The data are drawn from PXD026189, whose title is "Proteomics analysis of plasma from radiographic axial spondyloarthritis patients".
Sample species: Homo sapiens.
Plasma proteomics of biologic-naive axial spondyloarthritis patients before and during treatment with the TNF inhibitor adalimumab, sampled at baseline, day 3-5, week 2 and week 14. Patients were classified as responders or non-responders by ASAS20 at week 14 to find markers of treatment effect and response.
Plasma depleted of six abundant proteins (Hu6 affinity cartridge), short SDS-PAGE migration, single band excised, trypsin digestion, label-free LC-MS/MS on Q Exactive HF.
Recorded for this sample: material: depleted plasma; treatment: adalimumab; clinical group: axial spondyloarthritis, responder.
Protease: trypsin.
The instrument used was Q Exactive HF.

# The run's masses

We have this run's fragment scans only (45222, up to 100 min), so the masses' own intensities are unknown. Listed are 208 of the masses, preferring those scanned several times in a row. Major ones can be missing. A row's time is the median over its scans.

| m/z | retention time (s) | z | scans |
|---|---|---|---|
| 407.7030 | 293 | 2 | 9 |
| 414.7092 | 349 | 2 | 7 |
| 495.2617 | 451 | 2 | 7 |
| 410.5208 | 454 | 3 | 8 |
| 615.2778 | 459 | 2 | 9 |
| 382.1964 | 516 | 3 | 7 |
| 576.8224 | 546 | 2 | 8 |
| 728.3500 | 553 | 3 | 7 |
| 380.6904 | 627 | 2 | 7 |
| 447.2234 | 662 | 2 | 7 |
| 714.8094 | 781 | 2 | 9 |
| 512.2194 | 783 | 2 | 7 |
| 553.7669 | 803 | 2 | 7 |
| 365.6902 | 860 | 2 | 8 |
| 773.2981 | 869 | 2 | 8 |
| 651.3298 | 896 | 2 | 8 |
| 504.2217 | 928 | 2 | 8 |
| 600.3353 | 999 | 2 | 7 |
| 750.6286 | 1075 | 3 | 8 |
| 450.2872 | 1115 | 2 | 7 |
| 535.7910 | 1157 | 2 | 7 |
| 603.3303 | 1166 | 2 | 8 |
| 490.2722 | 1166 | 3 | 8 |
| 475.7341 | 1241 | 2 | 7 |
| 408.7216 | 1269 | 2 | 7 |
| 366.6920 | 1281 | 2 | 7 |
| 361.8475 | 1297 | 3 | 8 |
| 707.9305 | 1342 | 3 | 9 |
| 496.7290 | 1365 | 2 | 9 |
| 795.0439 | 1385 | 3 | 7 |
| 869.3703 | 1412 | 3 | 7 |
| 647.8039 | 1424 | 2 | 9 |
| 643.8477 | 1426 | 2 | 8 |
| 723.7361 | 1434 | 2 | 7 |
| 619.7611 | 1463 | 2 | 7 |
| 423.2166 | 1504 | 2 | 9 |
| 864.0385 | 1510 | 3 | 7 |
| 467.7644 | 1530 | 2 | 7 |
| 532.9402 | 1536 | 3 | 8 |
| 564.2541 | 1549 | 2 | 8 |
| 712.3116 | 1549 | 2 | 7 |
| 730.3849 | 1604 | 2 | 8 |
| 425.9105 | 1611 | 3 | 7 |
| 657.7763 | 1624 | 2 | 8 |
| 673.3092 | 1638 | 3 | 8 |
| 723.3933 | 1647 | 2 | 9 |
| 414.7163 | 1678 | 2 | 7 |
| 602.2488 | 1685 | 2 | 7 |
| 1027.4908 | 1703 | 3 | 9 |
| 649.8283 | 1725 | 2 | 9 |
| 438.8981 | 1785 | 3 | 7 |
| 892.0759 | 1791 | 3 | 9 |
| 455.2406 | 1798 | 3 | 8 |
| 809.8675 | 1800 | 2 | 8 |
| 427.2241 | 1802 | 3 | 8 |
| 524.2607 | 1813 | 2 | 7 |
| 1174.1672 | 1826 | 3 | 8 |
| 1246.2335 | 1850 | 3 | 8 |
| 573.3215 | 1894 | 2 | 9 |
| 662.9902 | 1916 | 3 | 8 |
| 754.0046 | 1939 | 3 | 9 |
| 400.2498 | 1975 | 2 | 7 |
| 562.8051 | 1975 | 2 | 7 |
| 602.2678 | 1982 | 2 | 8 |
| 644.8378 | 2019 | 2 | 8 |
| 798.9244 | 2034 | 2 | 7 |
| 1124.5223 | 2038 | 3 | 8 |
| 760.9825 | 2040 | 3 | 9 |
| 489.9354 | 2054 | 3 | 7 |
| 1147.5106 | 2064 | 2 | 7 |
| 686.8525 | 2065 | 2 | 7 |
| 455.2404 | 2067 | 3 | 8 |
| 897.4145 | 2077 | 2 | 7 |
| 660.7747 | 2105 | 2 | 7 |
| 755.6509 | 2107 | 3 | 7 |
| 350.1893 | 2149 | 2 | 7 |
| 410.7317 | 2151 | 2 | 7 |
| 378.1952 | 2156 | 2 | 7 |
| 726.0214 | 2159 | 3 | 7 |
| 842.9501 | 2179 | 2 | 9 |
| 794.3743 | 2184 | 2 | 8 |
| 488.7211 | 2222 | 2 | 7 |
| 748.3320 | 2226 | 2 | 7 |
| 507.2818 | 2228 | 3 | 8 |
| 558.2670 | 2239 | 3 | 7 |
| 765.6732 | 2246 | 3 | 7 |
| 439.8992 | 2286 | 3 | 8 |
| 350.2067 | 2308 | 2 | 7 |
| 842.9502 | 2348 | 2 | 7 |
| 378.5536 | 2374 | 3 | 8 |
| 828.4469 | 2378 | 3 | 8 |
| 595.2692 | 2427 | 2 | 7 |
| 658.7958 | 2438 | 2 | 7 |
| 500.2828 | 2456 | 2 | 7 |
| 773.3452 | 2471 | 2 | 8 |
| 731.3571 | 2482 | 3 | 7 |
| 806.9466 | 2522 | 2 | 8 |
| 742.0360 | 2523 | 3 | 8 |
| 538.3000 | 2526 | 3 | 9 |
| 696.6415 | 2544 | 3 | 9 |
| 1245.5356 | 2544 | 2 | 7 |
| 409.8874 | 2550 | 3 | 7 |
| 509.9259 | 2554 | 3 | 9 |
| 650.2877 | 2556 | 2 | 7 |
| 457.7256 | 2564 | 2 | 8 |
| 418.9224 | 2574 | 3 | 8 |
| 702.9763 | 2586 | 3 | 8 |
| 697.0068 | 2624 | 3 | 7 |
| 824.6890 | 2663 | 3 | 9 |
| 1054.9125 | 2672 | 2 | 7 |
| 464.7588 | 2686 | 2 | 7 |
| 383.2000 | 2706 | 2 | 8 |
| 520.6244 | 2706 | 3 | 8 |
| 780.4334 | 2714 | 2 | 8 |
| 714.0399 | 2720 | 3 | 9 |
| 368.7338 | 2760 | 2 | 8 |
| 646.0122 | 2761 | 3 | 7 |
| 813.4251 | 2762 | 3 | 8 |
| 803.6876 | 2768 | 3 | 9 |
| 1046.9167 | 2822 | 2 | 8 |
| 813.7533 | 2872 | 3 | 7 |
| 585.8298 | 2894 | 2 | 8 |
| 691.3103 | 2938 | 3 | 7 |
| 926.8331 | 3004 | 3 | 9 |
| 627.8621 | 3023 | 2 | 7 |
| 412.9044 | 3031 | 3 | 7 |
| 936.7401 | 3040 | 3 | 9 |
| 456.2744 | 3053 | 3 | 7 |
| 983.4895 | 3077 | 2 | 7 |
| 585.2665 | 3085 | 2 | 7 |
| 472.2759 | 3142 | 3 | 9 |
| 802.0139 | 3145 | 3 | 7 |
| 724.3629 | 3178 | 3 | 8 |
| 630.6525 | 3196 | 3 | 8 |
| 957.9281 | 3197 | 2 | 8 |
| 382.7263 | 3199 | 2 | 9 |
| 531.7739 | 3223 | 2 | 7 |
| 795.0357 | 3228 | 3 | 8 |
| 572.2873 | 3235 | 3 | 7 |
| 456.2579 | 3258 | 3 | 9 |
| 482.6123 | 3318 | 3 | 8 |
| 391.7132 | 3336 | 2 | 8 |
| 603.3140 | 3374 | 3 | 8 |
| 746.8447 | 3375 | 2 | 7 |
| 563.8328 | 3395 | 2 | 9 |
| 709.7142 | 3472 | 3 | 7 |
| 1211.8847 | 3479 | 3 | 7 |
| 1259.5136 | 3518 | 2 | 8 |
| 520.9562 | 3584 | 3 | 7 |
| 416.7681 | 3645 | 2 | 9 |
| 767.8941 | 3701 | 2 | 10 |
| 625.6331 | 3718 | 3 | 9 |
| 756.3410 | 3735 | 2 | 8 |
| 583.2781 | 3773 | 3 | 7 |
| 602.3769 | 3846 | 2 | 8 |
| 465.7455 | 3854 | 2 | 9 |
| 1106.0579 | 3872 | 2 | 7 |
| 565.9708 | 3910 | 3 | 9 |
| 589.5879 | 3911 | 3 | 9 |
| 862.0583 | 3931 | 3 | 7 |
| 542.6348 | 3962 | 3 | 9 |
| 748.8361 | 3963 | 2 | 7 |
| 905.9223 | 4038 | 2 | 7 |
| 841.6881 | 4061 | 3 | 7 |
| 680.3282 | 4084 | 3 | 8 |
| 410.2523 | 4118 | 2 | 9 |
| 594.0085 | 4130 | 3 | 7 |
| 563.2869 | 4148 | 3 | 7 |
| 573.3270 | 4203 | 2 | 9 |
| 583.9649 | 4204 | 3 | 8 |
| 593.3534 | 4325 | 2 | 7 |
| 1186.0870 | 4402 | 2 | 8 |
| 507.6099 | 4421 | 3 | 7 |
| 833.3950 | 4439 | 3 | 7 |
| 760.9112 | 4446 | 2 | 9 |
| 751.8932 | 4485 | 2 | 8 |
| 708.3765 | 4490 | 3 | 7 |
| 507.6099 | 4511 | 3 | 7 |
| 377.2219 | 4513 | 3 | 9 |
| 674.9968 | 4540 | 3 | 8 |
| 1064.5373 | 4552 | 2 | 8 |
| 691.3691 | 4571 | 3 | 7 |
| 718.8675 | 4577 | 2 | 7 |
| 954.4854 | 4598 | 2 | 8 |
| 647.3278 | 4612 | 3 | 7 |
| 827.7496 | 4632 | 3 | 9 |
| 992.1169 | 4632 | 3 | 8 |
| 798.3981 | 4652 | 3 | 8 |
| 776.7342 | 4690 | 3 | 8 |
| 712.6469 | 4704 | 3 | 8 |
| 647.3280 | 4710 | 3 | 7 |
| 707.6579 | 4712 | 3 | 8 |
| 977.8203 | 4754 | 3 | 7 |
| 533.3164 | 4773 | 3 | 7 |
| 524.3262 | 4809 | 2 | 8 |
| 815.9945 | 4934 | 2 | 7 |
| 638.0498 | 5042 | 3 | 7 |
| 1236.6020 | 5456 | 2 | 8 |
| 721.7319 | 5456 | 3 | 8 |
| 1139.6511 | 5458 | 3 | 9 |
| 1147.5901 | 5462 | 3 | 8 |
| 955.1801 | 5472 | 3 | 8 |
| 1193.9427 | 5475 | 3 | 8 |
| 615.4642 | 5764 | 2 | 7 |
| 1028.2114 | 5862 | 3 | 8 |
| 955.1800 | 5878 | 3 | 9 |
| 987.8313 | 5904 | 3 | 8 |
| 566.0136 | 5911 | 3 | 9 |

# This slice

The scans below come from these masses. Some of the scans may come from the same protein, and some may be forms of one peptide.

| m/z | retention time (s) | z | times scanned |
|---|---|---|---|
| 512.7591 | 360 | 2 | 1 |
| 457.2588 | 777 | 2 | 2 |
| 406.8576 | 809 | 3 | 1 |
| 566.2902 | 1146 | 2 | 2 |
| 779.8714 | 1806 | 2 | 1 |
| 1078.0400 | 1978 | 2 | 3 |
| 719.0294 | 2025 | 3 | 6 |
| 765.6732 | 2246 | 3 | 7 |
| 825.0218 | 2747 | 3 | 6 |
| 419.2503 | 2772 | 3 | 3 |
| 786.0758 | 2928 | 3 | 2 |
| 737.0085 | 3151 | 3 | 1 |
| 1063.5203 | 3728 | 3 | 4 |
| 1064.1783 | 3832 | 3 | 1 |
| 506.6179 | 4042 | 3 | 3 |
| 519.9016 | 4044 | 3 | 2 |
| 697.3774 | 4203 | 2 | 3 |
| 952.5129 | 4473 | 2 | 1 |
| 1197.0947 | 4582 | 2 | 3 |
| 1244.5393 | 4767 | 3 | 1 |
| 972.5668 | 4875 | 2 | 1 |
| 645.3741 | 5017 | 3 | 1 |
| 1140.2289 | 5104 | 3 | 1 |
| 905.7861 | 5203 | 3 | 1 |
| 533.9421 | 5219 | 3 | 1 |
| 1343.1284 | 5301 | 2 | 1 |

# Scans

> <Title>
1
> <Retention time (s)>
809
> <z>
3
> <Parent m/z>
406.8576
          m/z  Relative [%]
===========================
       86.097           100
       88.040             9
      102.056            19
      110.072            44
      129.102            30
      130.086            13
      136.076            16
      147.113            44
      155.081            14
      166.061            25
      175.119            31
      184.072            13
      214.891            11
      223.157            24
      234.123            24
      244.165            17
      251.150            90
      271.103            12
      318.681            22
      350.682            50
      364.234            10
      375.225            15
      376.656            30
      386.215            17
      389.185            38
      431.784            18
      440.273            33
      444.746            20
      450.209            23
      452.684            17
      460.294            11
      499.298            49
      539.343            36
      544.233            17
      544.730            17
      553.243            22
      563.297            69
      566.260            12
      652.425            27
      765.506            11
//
First choice: IYHSHIDAPK and a calcium ion in place of two protons (+37.947 Da), position not fixed by the fragments (low, 40%) or another sequence or form (low, 60%)
Protein: Ceruloplasmin (CP, P00450), if the peptide is right
Ions assigned:
86.097	Imm-L/I
110.072	Imm-H
129.102	y1-H2O
130.086	y1-NH3
136.076	Imm-Y
147.113	y1
244.165	y2
386.215	a3
452.684	b7(2+)
544.233	y9-H2O(2+)
544.730	y9-NH3(2+)
553.243	y9(2+)

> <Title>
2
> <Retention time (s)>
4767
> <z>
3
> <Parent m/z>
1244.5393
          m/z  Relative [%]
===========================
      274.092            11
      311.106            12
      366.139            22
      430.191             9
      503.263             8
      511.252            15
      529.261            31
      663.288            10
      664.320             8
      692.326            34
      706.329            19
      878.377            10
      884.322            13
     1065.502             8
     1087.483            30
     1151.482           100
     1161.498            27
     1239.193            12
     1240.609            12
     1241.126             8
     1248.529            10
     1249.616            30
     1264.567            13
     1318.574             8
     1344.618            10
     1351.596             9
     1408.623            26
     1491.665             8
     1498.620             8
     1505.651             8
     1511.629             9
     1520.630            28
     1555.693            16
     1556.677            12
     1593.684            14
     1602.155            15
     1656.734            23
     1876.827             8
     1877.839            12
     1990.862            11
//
First choice: ADDKVYPGEQYTYM(+15.99)LLATEEQSPGEGDGNC(+57.02)VTR plus a sodium ion in place of a proton (+21.982 Da), site not determined (very low, 25%) or ADDKVYP(+15.99)GEQYTYMLLATEEQSPGEGDGNC(+57.02)VTR with a sodium ion in place of a proton (+21.982 Da); the site is not settled (very low, 15%) or another sequence or form (low, 60%)
Localization is not certain.
Protein: Ceruloplasmin (CP, P00450), if the peptide is right
Ions assigned, taking the likeliest candidate:
430.191	b4
511.252	b5-H2O
529.261	b5
692.326	b6
706.329	y6
878.377	y8
1161.498	y11
1248.529	y12
1505.651	y14
1511.629	y27-H2O(2+)
1520.630	y27(2+)
1593.684	y28-NH3(2+)
1602.155	y28(2+)

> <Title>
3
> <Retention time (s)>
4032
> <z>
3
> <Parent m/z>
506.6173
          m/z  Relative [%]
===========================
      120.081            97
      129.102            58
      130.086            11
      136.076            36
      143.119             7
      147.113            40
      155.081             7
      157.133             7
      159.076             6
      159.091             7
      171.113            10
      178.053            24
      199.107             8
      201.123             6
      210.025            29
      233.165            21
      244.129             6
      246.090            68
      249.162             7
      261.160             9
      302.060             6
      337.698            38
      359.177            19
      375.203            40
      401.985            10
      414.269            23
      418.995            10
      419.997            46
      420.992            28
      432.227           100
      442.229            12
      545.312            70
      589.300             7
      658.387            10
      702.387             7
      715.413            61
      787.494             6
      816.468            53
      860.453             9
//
First choice: PTKDIFTGLIGPMK (very high, 99%)
Protein: Ceruloplasmin (CP, P00450)
Ions assigned:
120.081	Imm-F
129.102	y1-H2O
130.086	y1-NH3
147.113	y1
155.081	internal GP
159.076	internal TG
171.113	a2
199.107	b2
233.165	internal IF-CO
244.129	internal KD
261.160	internal IF
375.203	y3
432.227	y4
442.229	b4
545.312	y5
658.387	y6
702.387	b6
715.413	y7
816.468	y8
860.453	b8

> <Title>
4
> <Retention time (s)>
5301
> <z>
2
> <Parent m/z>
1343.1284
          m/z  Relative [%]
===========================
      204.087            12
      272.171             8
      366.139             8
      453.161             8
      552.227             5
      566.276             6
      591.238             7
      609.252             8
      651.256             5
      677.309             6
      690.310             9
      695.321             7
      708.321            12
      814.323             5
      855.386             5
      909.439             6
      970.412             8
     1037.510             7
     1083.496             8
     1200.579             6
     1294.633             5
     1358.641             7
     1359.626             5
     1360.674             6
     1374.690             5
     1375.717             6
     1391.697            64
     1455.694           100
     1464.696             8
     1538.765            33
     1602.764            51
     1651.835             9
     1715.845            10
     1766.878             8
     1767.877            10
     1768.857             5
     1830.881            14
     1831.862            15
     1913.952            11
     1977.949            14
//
First choice: GVYSSDVFDIFPGTYQTLEM(+15.99)FPR (very high, 99%)
Protein: Ceruloplasmin (CP, P00450)
Ions assigned:
272.171	y2
453.161	internal YSSD
566.276	y4
591.238	b6-H2O
609.252	b6
677.309	y5-H2O
690.310	b7-H2O
695.321	y5
708.321	b7
855.386	b8
909.439	y7
970.412	b9
1037.510	y8
1083.496	b10
1200.579	y9
1358.641	y11
1391.697	y12-CH4SO
1455.694	y12
1538.765	y13-CH4SO
1602.764	y13
1715.845	y14
1766.878	y15-CH4SO
1767.877	y15-CH4SO M+1
1830.881	y15
1913.952	y16-CH4SO
1977.949	y16

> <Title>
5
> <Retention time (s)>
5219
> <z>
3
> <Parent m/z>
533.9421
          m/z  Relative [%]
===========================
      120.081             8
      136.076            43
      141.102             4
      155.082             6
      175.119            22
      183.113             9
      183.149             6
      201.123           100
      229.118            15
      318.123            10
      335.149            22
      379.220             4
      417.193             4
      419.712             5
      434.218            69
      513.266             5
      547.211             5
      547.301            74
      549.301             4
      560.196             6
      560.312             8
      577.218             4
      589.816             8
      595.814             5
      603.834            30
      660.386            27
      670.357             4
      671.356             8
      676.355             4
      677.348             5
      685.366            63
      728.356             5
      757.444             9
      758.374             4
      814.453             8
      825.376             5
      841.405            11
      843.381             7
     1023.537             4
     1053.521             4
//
First choice: DLYSGLIGPLIVC(+57.02)R and an aluminium ion in place of three protons (+23.958 Da), position not fixed by the fragments (high, 90%)
Protein: Ceruloplasmin (CP, P00450)
Ions assigned:
136.076	Imm-Y
155.082	internal GP
175.119	y1
318.123	y2-NH3
335.149	y2
379.220	y6(2+)
417.193	y3-NH3
434.218	y3
547.301	y4
560.196	b5
660.386	y5
757.444	y6
814.453	y7
825.376	b8-H2O
843.381	b8
1053.521	b10

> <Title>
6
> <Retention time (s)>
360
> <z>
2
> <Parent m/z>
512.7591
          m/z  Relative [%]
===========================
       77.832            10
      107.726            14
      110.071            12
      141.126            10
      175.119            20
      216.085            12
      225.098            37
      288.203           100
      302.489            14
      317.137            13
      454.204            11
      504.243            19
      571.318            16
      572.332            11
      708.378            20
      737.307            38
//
First choice: C(+57.02)RHPGELR (high, 95%)
Protein: C4b-binding protein alpha chain (C4BPA, P04003)
Ions assigned:
110.071	Imm-H
175.119	y1
288.203	y2
317.137	b2
454.204	b3
504.243	precursor-NH3(2+)
571.318	y5
708.378	y6
737.307	b6

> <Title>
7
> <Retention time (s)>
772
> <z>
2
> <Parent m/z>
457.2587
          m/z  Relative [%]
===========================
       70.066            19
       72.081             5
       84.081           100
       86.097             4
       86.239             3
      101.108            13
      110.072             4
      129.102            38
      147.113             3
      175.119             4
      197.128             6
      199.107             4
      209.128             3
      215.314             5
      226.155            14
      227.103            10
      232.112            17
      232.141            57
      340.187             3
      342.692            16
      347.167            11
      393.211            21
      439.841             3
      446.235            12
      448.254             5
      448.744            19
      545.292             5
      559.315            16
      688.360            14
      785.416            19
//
First choice: KPELVN(+0.98)GR (very high, 99%)
Protein: C4b-binding protein alpha chain (C4BPA, P04003)
Ions assigned:
70.066	Imm-P
72.081	Imm-V
84.081	Imm-K-NH3
86.097	Imm-L/I
101.108	a1
175.119	y1
199.107	internal PE-CO
209.128	b2-NH3
226.155	b2
227.103	internal PE
232.141	y2
340.187	internal PEL
347.167	y3
393.211	y7(2+)
446.235	y4
448.254	precursor-H2O(2+)
448.744	precursor-NH3(2+)
559.315	y5
688.360	y6
785.416	y7

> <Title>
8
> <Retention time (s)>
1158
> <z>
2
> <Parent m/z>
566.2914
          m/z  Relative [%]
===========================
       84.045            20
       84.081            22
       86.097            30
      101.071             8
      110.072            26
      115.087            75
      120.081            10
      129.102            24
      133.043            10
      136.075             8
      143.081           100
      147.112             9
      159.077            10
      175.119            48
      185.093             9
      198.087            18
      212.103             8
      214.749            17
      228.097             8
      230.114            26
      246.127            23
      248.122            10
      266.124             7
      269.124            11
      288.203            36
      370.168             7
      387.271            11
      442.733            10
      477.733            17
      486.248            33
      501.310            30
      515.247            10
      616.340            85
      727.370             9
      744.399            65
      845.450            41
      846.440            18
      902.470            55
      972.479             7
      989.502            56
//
First choice: AASGTQN(+0.98)NVLR (high, 90%) or AASGTQNN(+0.98)VLR (very low, 5%)
Localization is not certain.
Protein: Complement component C7 (C7, P10643)
Ions assigned, taking the likeliest candidate:
84.045	Imm-Q-NH3
86.097	Imm-L/I
101.071	Imm-Q
115.087	a2
143.081	b2
159.077	internal AS
175.119	y1
212.103	b3-H2O
230.114	b3
269.124	b4-H2O
288.203	y2
370.168	b5-H2O
387.271	y3
442.733	y8-H2O(2+)
486.248	y9-H2O(2+)
501.310	y4
616.340	y5
727.370	y6-NH3
744.399	y6
845.450	y7
902.470	y8
972.479	y9-NH3
989.502	y9

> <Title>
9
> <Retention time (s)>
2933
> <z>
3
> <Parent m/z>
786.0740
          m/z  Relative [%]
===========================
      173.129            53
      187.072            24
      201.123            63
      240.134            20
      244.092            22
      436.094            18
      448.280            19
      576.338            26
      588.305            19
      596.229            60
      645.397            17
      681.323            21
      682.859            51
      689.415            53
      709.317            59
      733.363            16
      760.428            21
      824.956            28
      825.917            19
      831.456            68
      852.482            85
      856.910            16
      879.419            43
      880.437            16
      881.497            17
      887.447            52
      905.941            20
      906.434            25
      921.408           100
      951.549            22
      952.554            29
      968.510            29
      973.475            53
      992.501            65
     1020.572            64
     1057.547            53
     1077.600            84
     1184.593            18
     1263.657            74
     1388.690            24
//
First choice: AEEEHLGILGPQ(+0.98)LHADVGDKVK (high, 85%) or another sequence or form (very low, 15%)
Protein: Ceruloplasmin (CP, P00450)
Ions assigned:
596.229	b5
645.397	y6
682.859	y13(2+)
709.317	b6
760.428	y7
831.456	y8
879.419	b8
905.941	b17(2+)
968.510	y9
992.501	b9
1388.690	b13

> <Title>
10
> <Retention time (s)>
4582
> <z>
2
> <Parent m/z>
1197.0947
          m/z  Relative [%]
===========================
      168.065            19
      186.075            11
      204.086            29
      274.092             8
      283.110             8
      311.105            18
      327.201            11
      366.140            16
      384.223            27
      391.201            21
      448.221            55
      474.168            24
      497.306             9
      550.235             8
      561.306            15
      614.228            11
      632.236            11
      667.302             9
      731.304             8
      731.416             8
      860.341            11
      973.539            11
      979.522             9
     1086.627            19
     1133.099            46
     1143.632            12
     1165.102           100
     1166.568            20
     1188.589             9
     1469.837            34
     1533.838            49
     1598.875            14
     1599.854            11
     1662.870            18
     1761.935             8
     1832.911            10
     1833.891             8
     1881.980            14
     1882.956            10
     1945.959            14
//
First choice: M(+15.99)YYSAVEPTKDIFTGLIGPM(+15.99)K (very high, 99%)
Protein: Ceruloplasmin (CP, P00450)
Ions assigned:
283.110	a2
311.105	b2
327.201	y3-CH4SO
384.223	y4-CH4SO
391.201	y3
448.221	y4
474.168	b3
497.306	y5-CH4SO
561.306	y5
614.228	b5-H2O
632.236	b5
731.304	b6
731.416	y7
860.341	b7
979.522	y9
1143.632	y11-CH4SO
1188.589	precursor-NH3(2+)
1469.837	y14-CH4SO
1533.838	y14
1598.875	y15-CH4SO
1662.870	y15
1761.935	y16
1945.959	b17

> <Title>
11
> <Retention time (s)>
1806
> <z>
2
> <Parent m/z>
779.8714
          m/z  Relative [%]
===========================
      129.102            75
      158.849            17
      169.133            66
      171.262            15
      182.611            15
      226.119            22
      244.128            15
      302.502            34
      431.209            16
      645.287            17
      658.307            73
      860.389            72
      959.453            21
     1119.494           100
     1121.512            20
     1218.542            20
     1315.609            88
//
First choice: DKPVC(+57.02)VNTYGSYR (very high, 99%)
Protein: Cartilage acidic protein 1 (CRTAC1, Q9NQ79)
Ions assigned:
226.119	b2-H2O
244.128	b2
645.287	y5
658.307	y11(2+)
860.389	y7
959.453	y8
1119.494	y9
1218.542	y10
1315.609	y11

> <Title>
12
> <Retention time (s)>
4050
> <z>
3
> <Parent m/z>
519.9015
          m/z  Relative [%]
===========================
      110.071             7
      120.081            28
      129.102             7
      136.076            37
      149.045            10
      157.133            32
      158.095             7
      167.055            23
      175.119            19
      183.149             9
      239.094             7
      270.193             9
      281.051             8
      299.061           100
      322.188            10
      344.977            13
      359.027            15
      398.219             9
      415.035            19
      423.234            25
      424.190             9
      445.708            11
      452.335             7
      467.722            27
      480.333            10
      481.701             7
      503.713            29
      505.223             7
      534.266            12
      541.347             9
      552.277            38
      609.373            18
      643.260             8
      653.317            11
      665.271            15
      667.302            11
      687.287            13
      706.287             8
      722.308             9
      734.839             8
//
First choice: ALYLQYTDETFR + a calcium ion in place of two protons (+37.947 Da) (site open) (low, 40%) or another sequence or form (low, 60%)
Protein: Ceruloplasmin (CP, P00450), if the peptide is right
Ions assigned:
120.081	Imm-F
136.076	Imm-Y
157.133	a2
158.095	y1-NH3
175.119	y1
322.188	y2
423.234	y3
534.266	y4-H2O
552.277	y4
687.287	y10(2+)

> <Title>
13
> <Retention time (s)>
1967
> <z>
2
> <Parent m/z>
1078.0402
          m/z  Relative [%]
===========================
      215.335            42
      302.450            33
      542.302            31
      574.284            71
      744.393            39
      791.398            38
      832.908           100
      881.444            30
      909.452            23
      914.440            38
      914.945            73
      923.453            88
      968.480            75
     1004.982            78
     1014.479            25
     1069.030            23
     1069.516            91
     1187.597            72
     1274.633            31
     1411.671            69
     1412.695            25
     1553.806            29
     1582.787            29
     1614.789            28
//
First choice: NLASRPYTFHSHGITYYK (high, 90%)
Protein: Ceruloplasmin (CP, P00450)
Ions assigned:
542.302	b5
574.284	y4
744.393	y6
791.398	b14(2+)
832.908	b15-H2O(2+)
881.444	y7
914.440	b16-H2O(2+)
914.945	b16-NH3(2+)
923.453	b16(2+)
968.480	y8
1004.982	b17(2+)
1069.030	precursor-H2O(2+)
1069.516	precursor-NH3(2+)
1187.597	b10
1274.633	b11
1411.671	b12

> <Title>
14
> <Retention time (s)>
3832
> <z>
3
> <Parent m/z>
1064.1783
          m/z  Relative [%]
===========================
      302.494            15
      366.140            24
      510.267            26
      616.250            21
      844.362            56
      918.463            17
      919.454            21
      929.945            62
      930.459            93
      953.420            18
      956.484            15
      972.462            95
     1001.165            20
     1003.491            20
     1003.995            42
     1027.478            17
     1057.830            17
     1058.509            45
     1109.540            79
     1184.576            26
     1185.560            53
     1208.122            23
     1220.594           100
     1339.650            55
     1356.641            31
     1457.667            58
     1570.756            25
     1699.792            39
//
First choice: RPSC(+57.02)DIDKPPPN(+0.98)IELTGN(+0.98)GYNELTGQFR (very low, 35%) or RPSC(+57.02)DIDKPPPN(+0.98)IELTGNGYNELTGQ(+0.98)FR (very low, 20%) or RPSC(+57.02)DIDKPPPNIELTGNGYN(+0.98)ELTGQFR with an M+1 precursor (very low, 20%) or RPSC(+57.02)DIDKPPPN(+0.98)IELTGNGYN(+0.98)ELTGQFR (very low, 10%) or another sequence or form (very low, 15%)
Protein: Complement component C7 (C7, P10643)
Ions assigned, taking the likeliest candidate:
616.250	b5
844.362	b7
972.462	b8
1003.995	b18(2+)
1058.509	precursor-NH3(3+)
1109.540	y9-H2O
1184.576	y10
1356.641	y12
1457.667	y13
1570.756	y14
1699.792	y15

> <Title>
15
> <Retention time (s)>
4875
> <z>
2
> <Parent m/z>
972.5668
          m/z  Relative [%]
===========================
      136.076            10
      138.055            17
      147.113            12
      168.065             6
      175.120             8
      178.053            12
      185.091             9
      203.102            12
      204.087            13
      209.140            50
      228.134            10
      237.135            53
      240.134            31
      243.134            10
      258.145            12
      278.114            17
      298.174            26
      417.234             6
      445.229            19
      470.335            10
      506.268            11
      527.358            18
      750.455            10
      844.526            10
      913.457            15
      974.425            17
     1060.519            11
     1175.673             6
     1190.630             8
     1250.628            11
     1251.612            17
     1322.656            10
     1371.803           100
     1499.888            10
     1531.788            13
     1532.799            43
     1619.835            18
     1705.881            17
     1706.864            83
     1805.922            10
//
First choice: TTIEKPVW(+31.99)LGFLGPIIK (high, 85%) or another sequence or form (very low, 15%)
Protein: Ceruloplasmin (CP, P00450)
Ions assigned:
147.113	y1
185.091	b2-H2O
203.102	b2
298.174	b3-H2O
417.234	a4
445.229	b4
470.335	y4
527.358	y5
750.455	y13(2+)
844.526	y8
1175.673	y10
1371.803	y12
1499.888	y13

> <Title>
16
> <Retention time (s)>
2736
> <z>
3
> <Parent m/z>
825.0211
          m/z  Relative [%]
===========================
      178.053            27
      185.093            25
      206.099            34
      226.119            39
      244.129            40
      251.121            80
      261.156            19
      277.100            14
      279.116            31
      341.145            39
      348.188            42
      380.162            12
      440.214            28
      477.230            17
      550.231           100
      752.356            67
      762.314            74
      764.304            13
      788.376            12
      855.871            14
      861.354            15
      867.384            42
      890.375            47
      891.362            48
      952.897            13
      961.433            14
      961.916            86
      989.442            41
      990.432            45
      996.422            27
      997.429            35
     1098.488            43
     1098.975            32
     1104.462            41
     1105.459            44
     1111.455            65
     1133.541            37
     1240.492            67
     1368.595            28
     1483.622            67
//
First choice: not identified

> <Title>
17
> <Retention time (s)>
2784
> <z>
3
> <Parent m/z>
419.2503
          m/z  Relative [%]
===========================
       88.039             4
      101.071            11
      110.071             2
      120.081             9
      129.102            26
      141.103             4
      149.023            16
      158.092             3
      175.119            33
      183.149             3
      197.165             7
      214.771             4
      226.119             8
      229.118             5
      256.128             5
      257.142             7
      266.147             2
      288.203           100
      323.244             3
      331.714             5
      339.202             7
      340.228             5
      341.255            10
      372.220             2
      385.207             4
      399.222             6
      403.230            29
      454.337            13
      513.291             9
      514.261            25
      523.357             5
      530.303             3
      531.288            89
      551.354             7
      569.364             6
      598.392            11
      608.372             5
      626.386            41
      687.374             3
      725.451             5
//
First choice: no peptide assigned

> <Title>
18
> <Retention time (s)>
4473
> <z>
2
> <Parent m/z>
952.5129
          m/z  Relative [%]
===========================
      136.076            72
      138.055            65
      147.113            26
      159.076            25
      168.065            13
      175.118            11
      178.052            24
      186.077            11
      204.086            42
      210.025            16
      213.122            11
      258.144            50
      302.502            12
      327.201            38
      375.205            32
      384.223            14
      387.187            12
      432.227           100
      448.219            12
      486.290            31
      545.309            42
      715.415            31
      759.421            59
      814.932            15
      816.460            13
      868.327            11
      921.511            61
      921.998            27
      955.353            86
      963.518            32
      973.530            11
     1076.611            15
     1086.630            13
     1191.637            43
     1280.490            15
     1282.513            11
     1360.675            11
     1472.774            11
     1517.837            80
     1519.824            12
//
Compared with scan 3, this peptide measures about 386.18 Da heavier. The peaks in common include scan 3's y1, y3, y4, y5, y7 and y8.
First choice: SAVEPTKDIFTGLIGPMK (very high, 99%)
Protein: Ceruloplasmin (CP, P00450)
Ions assigned:
147.113	y1
159.076	b2
258.144	b3
327.201	internal PTK
375.205	y3
387.187	b4
432.227	y4
545.309	y5
715.415	y7
759.421	y14(2+)
814.932	y15-H2O(2+)
816.460	y8
963.518	y9
1076.611	y10
1191.637	y11
1517.837	y14

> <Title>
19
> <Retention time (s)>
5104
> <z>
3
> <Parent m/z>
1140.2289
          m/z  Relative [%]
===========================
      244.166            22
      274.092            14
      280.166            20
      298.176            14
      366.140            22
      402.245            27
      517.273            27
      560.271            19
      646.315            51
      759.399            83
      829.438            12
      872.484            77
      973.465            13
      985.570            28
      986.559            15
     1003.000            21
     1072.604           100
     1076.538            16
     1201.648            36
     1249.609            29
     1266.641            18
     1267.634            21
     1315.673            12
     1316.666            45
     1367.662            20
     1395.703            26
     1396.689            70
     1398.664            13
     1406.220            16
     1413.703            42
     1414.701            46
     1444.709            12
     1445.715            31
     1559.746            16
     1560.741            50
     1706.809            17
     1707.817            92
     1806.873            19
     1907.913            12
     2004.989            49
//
First choice: QKDVDKEFYLFPTVFDEN(+0.98)ESLLLEDNIR with an M+1 precursor (high, 90%)
Protein: Ceruloplasmin (CP, P00450)
Ions assigned:
280.166	internal PTV-H2O
298.176	internal PTV
402.245	y3
517.273	y4
560.271	internal PTVFD
646.315	y5
759.399	y6
872.484	y7
973.465	b8-NH3
985.570	y8
1003.000	y17(2+)
1072.604	y9
1076.538	y18(2+)
1201.648	y10
1249.609	b10-NH3
1266.641	b10
1316.666	y11
1395.703	b11-H2O
1396.689	b11-NH3
1413.703	b11
1414.701	b11 M+1
1445.715	y12
1560.741	y13
1707.817	y14
1806.873	y15
1907.913	y16
2004.989	y17

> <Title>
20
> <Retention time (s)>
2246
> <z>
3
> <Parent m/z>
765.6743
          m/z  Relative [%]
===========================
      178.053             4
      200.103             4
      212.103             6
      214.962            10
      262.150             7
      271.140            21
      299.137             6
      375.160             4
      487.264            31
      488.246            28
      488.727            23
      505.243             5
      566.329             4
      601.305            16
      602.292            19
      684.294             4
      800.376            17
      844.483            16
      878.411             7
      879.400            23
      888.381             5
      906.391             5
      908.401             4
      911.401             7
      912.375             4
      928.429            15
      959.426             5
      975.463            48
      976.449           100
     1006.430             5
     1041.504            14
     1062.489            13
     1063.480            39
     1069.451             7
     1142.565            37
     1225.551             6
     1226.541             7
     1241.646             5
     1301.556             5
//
First choice: FN(+0.98)KNNEGTYYSPNYNPQ(+0.98)SR (very low, 25%) or FNKN(+0.98)NEGTYYSPNYNPQ(+0.98)SR (very low, 25%) or FN(+0.98)KNNEGTYYSPNYN(+0.98)PQSR (very low, 15%) or FNKN(+0.98)NEGTYYSPNYN(+0.98)PQSR (very low, 10%) or another sequence or form (very low, 25%)
Localization is not certain.
Protein: Ceruloplasmin (CP, P00450), if the peptide is right
Ions assigned, taking the likeliest candidate:
212.103	internal PN
262.150	y2
299.137	internal SPN
488.246	y4
488.727	y8(2+)
505.243	b4
602.292	y5
879.400	y7
888.381	b8-H2O
906.391	b8
959.426	y8-NH3
976.449	y8
1063.480	y9
1069.451	b9
1226.541	y10
1301.556	b11-H2O

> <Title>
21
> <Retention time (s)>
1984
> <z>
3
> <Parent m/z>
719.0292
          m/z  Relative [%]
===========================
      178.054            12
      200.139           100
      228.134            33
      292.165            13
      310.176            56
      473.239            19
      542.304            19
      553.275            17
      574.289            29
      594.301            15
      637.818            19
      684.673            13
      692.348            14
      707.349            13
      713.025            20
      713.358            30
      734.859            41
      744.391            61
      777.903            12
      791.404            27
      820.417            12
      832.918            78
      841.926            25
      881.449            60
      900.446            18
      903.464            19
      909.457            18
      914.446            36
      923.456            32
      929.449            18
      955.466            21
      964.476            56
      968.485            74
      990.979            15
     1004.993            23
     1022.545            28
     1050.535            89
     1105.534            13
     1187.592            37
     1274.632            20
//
Same neutral mass as scan 13, at another charge and at about the same time. The peaks in common include scan 13's b11, b14(2+), b16(2+), b17(2+), y4, y6, y7 and y8.
First choice: NLASRPYTFHSHGITYYK (very high, 99%)
Protein: Ceruloplasmin (CP, P00450)
Ions assigned:
200.139	a2
228.134	b2
292.165	y2-H2O
310.176	y2
473.239	y3
542.304	b5
553.275	y9(2+)
574.289	y4
594.301	b10(2+)
637.818	b11(2+)
713.025	precursor-H2O(3+)
713.358	precursor-NH3(3+)
734.859	b13(2+)
744.391	y6
791.404	b14(2+)
832.918	b15-H2O(2+)
841.926	b15(2+)
881.449	y7
903.464	b8
914.446	b16-H2O(2+)
923.456	b16(2+)
955.466	y16-H2O(2+)
964.476	y16(2+)
968.485	y8
1004.993	b17(2+)
1022.545	a9
1050.535	b9
1105.534	y9
1187.592	b10
1274.632	b11

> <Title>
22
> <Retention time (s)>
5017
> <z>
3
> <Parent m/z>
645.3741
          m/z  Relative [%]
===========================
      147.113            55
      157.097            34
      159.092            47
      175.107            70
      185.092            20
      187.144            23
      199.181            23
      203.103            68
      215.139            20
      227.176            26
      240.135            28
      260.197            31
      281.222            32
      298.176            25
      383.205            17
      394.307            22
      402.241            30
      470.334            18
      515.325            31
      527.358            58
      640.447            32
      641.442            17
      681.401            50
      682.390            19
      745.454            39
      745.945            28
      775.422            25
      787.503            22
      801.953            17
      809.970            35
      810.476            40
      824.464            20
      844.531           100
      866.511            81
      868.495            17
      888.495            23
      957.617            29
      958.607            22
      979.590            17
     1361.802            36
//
First choice: unassigned

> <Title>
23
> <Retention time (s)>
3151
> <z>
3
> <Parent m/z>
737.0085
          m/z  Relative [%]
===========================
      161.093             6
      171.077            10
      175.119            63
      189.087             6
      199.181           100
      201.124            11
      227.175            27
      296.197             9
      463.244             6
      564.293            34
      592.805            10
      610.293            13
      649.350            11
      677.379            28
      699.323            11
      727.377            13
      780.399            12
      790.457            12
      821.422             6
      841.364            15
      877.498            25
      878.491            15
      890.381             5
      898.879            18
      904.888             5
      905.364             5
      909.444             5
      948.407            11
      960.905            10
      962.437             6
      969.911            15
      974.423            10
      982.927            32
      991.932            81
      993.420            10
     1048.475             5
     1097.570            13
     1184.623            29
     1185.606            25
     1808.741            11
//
First choice: LISVDTEHSNIYLQNGPDR plus a calcium ion in place of two protons (+37.947 Da), site not determined (low, 40%) or another sequence or form (low, 60%)
Protein: Ceruloplasmin (CP, P00450), if the peptide is right
Ions assigned:
175.119	y1
199.181	a2
201.124	internal IS
227.175	b2
296.197	b3-H2O
841.364	y14(2+)
898.879	y15(2+)
948.407	y16(2+)
982.927	y17-H2O(2+)
991.932	y17(2+)
1048.475	y18(2+)

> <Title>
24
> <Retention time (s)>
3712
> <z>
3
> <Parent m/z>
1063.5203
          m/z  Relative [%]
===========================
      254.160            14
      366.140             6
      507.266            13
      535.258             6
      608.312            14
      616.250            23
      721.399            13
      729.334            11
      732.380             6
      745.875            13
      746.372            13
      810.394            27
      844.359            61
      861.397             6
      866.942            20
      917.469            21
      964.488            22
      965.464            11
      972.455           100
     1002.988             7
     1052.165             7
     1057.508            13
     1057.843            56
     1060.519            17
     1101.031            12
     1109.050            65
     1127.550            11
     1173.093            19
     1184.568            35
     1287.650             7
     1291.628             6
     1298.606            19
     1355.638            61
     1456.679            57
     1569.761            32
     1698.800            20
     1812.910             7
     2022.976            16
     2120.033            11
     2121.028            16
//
First choice: RPSC(+57.02)DIDKPPPNIELTGNGYNELTGQFR (very high, 99%)
Protein: Complement component C7 (C7, P10643)
Ions assigned:
254.160	b2
507.266	y4
535.258	b9(2+)
608.312	y5
616.250	b5
721.399	y6
729.334	b6
745.875	b13(2+)
746.372	b13(2+) M+1
810.394	b14(2+)
844.359	b7
866.942	b15(2+)
917.469	b16(2+)
964.488	y8
972.455	b8
1002.988	b18(2+)
1057.508	precursor-H2O(3+)
1057.843	precursor-NH3(3+)
1060.519	y19(2+)
1109.050	y20(2+)
1127.550	y9
1173.093	y21(2+)
1184.568	y10
1298.606	y11
1355.638	y12
1456.679	y13
1569.761	y14
1698.800	y15
2022.976	y18
2120.033	y19
2121.028	y19 M+1

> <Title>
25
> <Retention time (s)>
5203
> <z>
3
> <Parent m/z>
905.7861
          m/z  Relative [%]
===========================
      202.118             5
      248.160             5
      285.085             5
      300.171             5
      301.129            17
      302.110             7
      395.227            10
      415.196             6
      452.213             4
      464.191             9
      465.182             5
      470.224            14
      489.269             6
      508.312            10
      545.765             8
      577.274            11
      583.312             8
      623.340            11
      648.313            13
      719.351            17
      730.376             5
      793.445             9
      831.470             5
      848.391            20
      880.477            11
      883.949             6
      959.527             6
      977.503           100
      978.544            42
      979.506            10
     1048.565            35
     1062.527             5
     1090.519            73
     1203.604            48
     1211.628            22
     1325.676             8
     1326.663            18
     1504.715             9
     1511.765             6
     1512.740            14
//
First choice: HYYIAAEEIIWN(+0.98)YAPSGIDIFTK (high, 95%)
Protein: Ceruloplasmin (CP, P00450)
Ions assigned:
248.160	y2
300.171	internal IW
301.129	b2
395.227	y3
415.196	internal IWN(+0.98)
464.191	b3
470.224	internal PSGID
489.269	y9(2+)
508.312	y4
545.765	b9(2+)
577.274	b4
583.312	internal PSGIDI
623.340	y5
648.313	b5
719.351	b6
793.445	y7
848.391	b7
880.477	y8
959.527	y9-H2O
1048.565	y10
1062.527	a9
1090.519	b9
1203.604	b10
1211.628	y11
1326.663	y12
1504.715	b12
1512.740	y13

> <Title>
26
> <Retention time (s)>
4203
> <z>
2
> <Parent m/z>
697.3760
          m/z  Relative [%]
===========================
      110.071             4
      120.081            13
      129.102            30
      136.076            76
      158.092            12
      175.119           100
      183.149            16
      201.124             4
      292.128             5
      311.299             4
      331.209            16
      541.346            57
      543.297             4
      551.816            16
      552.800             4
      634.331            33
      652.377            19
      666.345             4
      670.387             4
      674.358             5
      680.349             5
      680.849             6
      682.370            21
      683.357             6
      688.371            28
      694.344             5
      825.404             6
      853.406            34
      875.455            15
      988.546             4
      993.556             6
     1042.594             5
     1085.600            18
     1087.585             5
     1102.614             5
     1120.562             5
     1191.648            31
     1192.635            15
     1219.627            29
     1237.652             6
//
First choice: GAYPLSIEPIGVR, carrying a sodium ion in place of a proton (+21.982 Da) at an undetermined site (low, 40%) or another sequence or form (low, 60%)
Protein: Ceruloplasmin (CP, P00450), if the peptide is right
Ions assigned:
136.076	Imm-Y
158.092	y1-NH3
175.119	y1
201.124	internal LS
292.128	b3
331.209	y3
541.346	y5
543.297	y10-NH3(2+)
551.816	y10(2+)
674.358	y6-H2O
688.371	precursor-H2O(2+)
853.406	b8
875.455	y8-NH3
988.546	y9-NH3
1085.600	y10-NH3
1102.614	y10
1120.562	b11
1219.627	b12

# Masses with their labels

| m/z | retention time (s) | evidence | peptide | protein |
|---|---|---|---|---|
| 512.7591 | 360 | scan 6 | C(+57.02)RHPGELR | C4BPA |
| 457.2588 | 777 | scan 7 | KPELVN(+0.98)GR | C4BPA |
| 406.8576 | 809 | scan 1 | IYHSHIDAPK + a calcium ion in place of two protons (+37.947 Da) (site open) (only a guess) | CP, if the peptide is right |
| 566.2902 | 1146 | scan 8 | AASGTQN(+0.98)NVLR (site uncertain) | C7 |
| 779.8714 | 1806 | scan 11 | DKPVC(+57.02)VNTYGSYR | CRTAC1 |
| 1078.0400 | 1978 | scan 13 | NLASRPYTFHSHGITYYK | CP |
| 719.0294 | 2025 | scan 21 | NLASRPYTFHSHGITYYK | CP |
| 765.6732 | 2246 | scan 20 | FN(+0.98)KNNEGTYYSPNYNPQ(+0.98)SR (only a guess) | CP, if the peptide is right |
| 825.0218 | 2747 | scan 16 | unknown | - |
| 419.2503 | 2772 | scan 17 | unknown | - |
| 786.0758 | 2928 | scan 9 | AEEEHLGILGPQ(+0.98)LHADVGDKVK | CP |
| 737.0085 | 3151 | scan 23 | LISVDTEHSNIYLQNGPDR + a calcium ion in place of two protons (+37.947 Da) (site open) (only a guess) | CP, if the peptide is right |
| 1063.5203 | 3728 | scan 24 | RPSC(+57.02)DIDKPPPNIELTGNGYNELTGQFR | C7 |
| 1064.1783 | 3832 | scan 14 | RPSC(+57.02)DIDKPPPN(+0.98)IELTGN(+0.98)GYNELTGQFR (modification uncertain) | C7 |
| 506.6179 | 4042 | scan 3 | PTKDIFTGLIGPMK | CP |
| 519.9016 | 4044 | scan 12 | ALYLQYTDETFR and a calcium ion in place of two protons (+37.947 Da), position not fixed by the fragments (only a guess) | CP, if the peptide is right |
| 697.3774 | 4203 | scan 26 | GAYPLSIEPIGVR and a sodium ion in place of a proton (+21.982 Da), position not fixed by the fragments (only a guess) | CP, if the peptide is right |
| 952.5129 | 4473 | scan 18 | SAVEPTKDIFTGLIGPMK | CP |
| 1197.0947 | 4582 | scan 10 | M(+15.99)YYSAVEPTKDIFTGLIGPM(+15.99)K | CP |
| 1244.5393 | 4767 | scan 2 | ADDKVYPGEQYTYM(+15.99)LLATEEQSPGEGDGNC(+57.02)VTR plus a sodium ion in place of a proton (+21.982 Da), site not determined (only a guess) | CP, if the peptide is right |
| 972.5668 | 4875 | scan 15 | TTIEKPVW(+31.99)LGFLGPIIK | CP |
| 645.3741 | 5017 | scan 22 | unknown | - |
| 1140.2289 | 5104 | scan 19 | QKDVDKEFYLFPTVFDEN(+0.98)ESLLLEDNIR with an M+1 precursor | CP |
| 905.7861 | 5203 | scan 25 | HYYIAAEEIIWN(+0.98)YAPSGIDIFTK | CP |
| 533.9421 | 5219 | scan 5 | DLYSGLIGPLIVC(+57.02)R plus an aluminium ion in place of three protons (+23.958 Da), site not determined | CP |
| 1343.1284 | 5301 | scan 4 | GVYSSDVFDIFPGTYQTLEM(+15.99)FPR | CP |

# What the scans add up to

- Scans 3, 4, 5, 9, 10, 13, 15, 18, 19, 21 and 25: 10 peptides of Ceruloplasmin (CP, P00450). These scans cover residues 82-98, 111-128, 373-395, 538-558, 571-598, 800-821, 888-901 and 1009-1031 of its 1065 residues. Scans 1, 2, 12, 20, 23 and 26 may belong here too.
- Scans 6 and 7: 2 peptides of C4b-binding protein alpha chain (C4BPA, P04003). These scans cover residues 113-120 and 486-493 of its 597 residues.
- Scans 8, 14 and 24: 2 peptides of Complement component C7 (C7, P10643). These scans cover residues 125-152 and 362-372 of its 843 residues.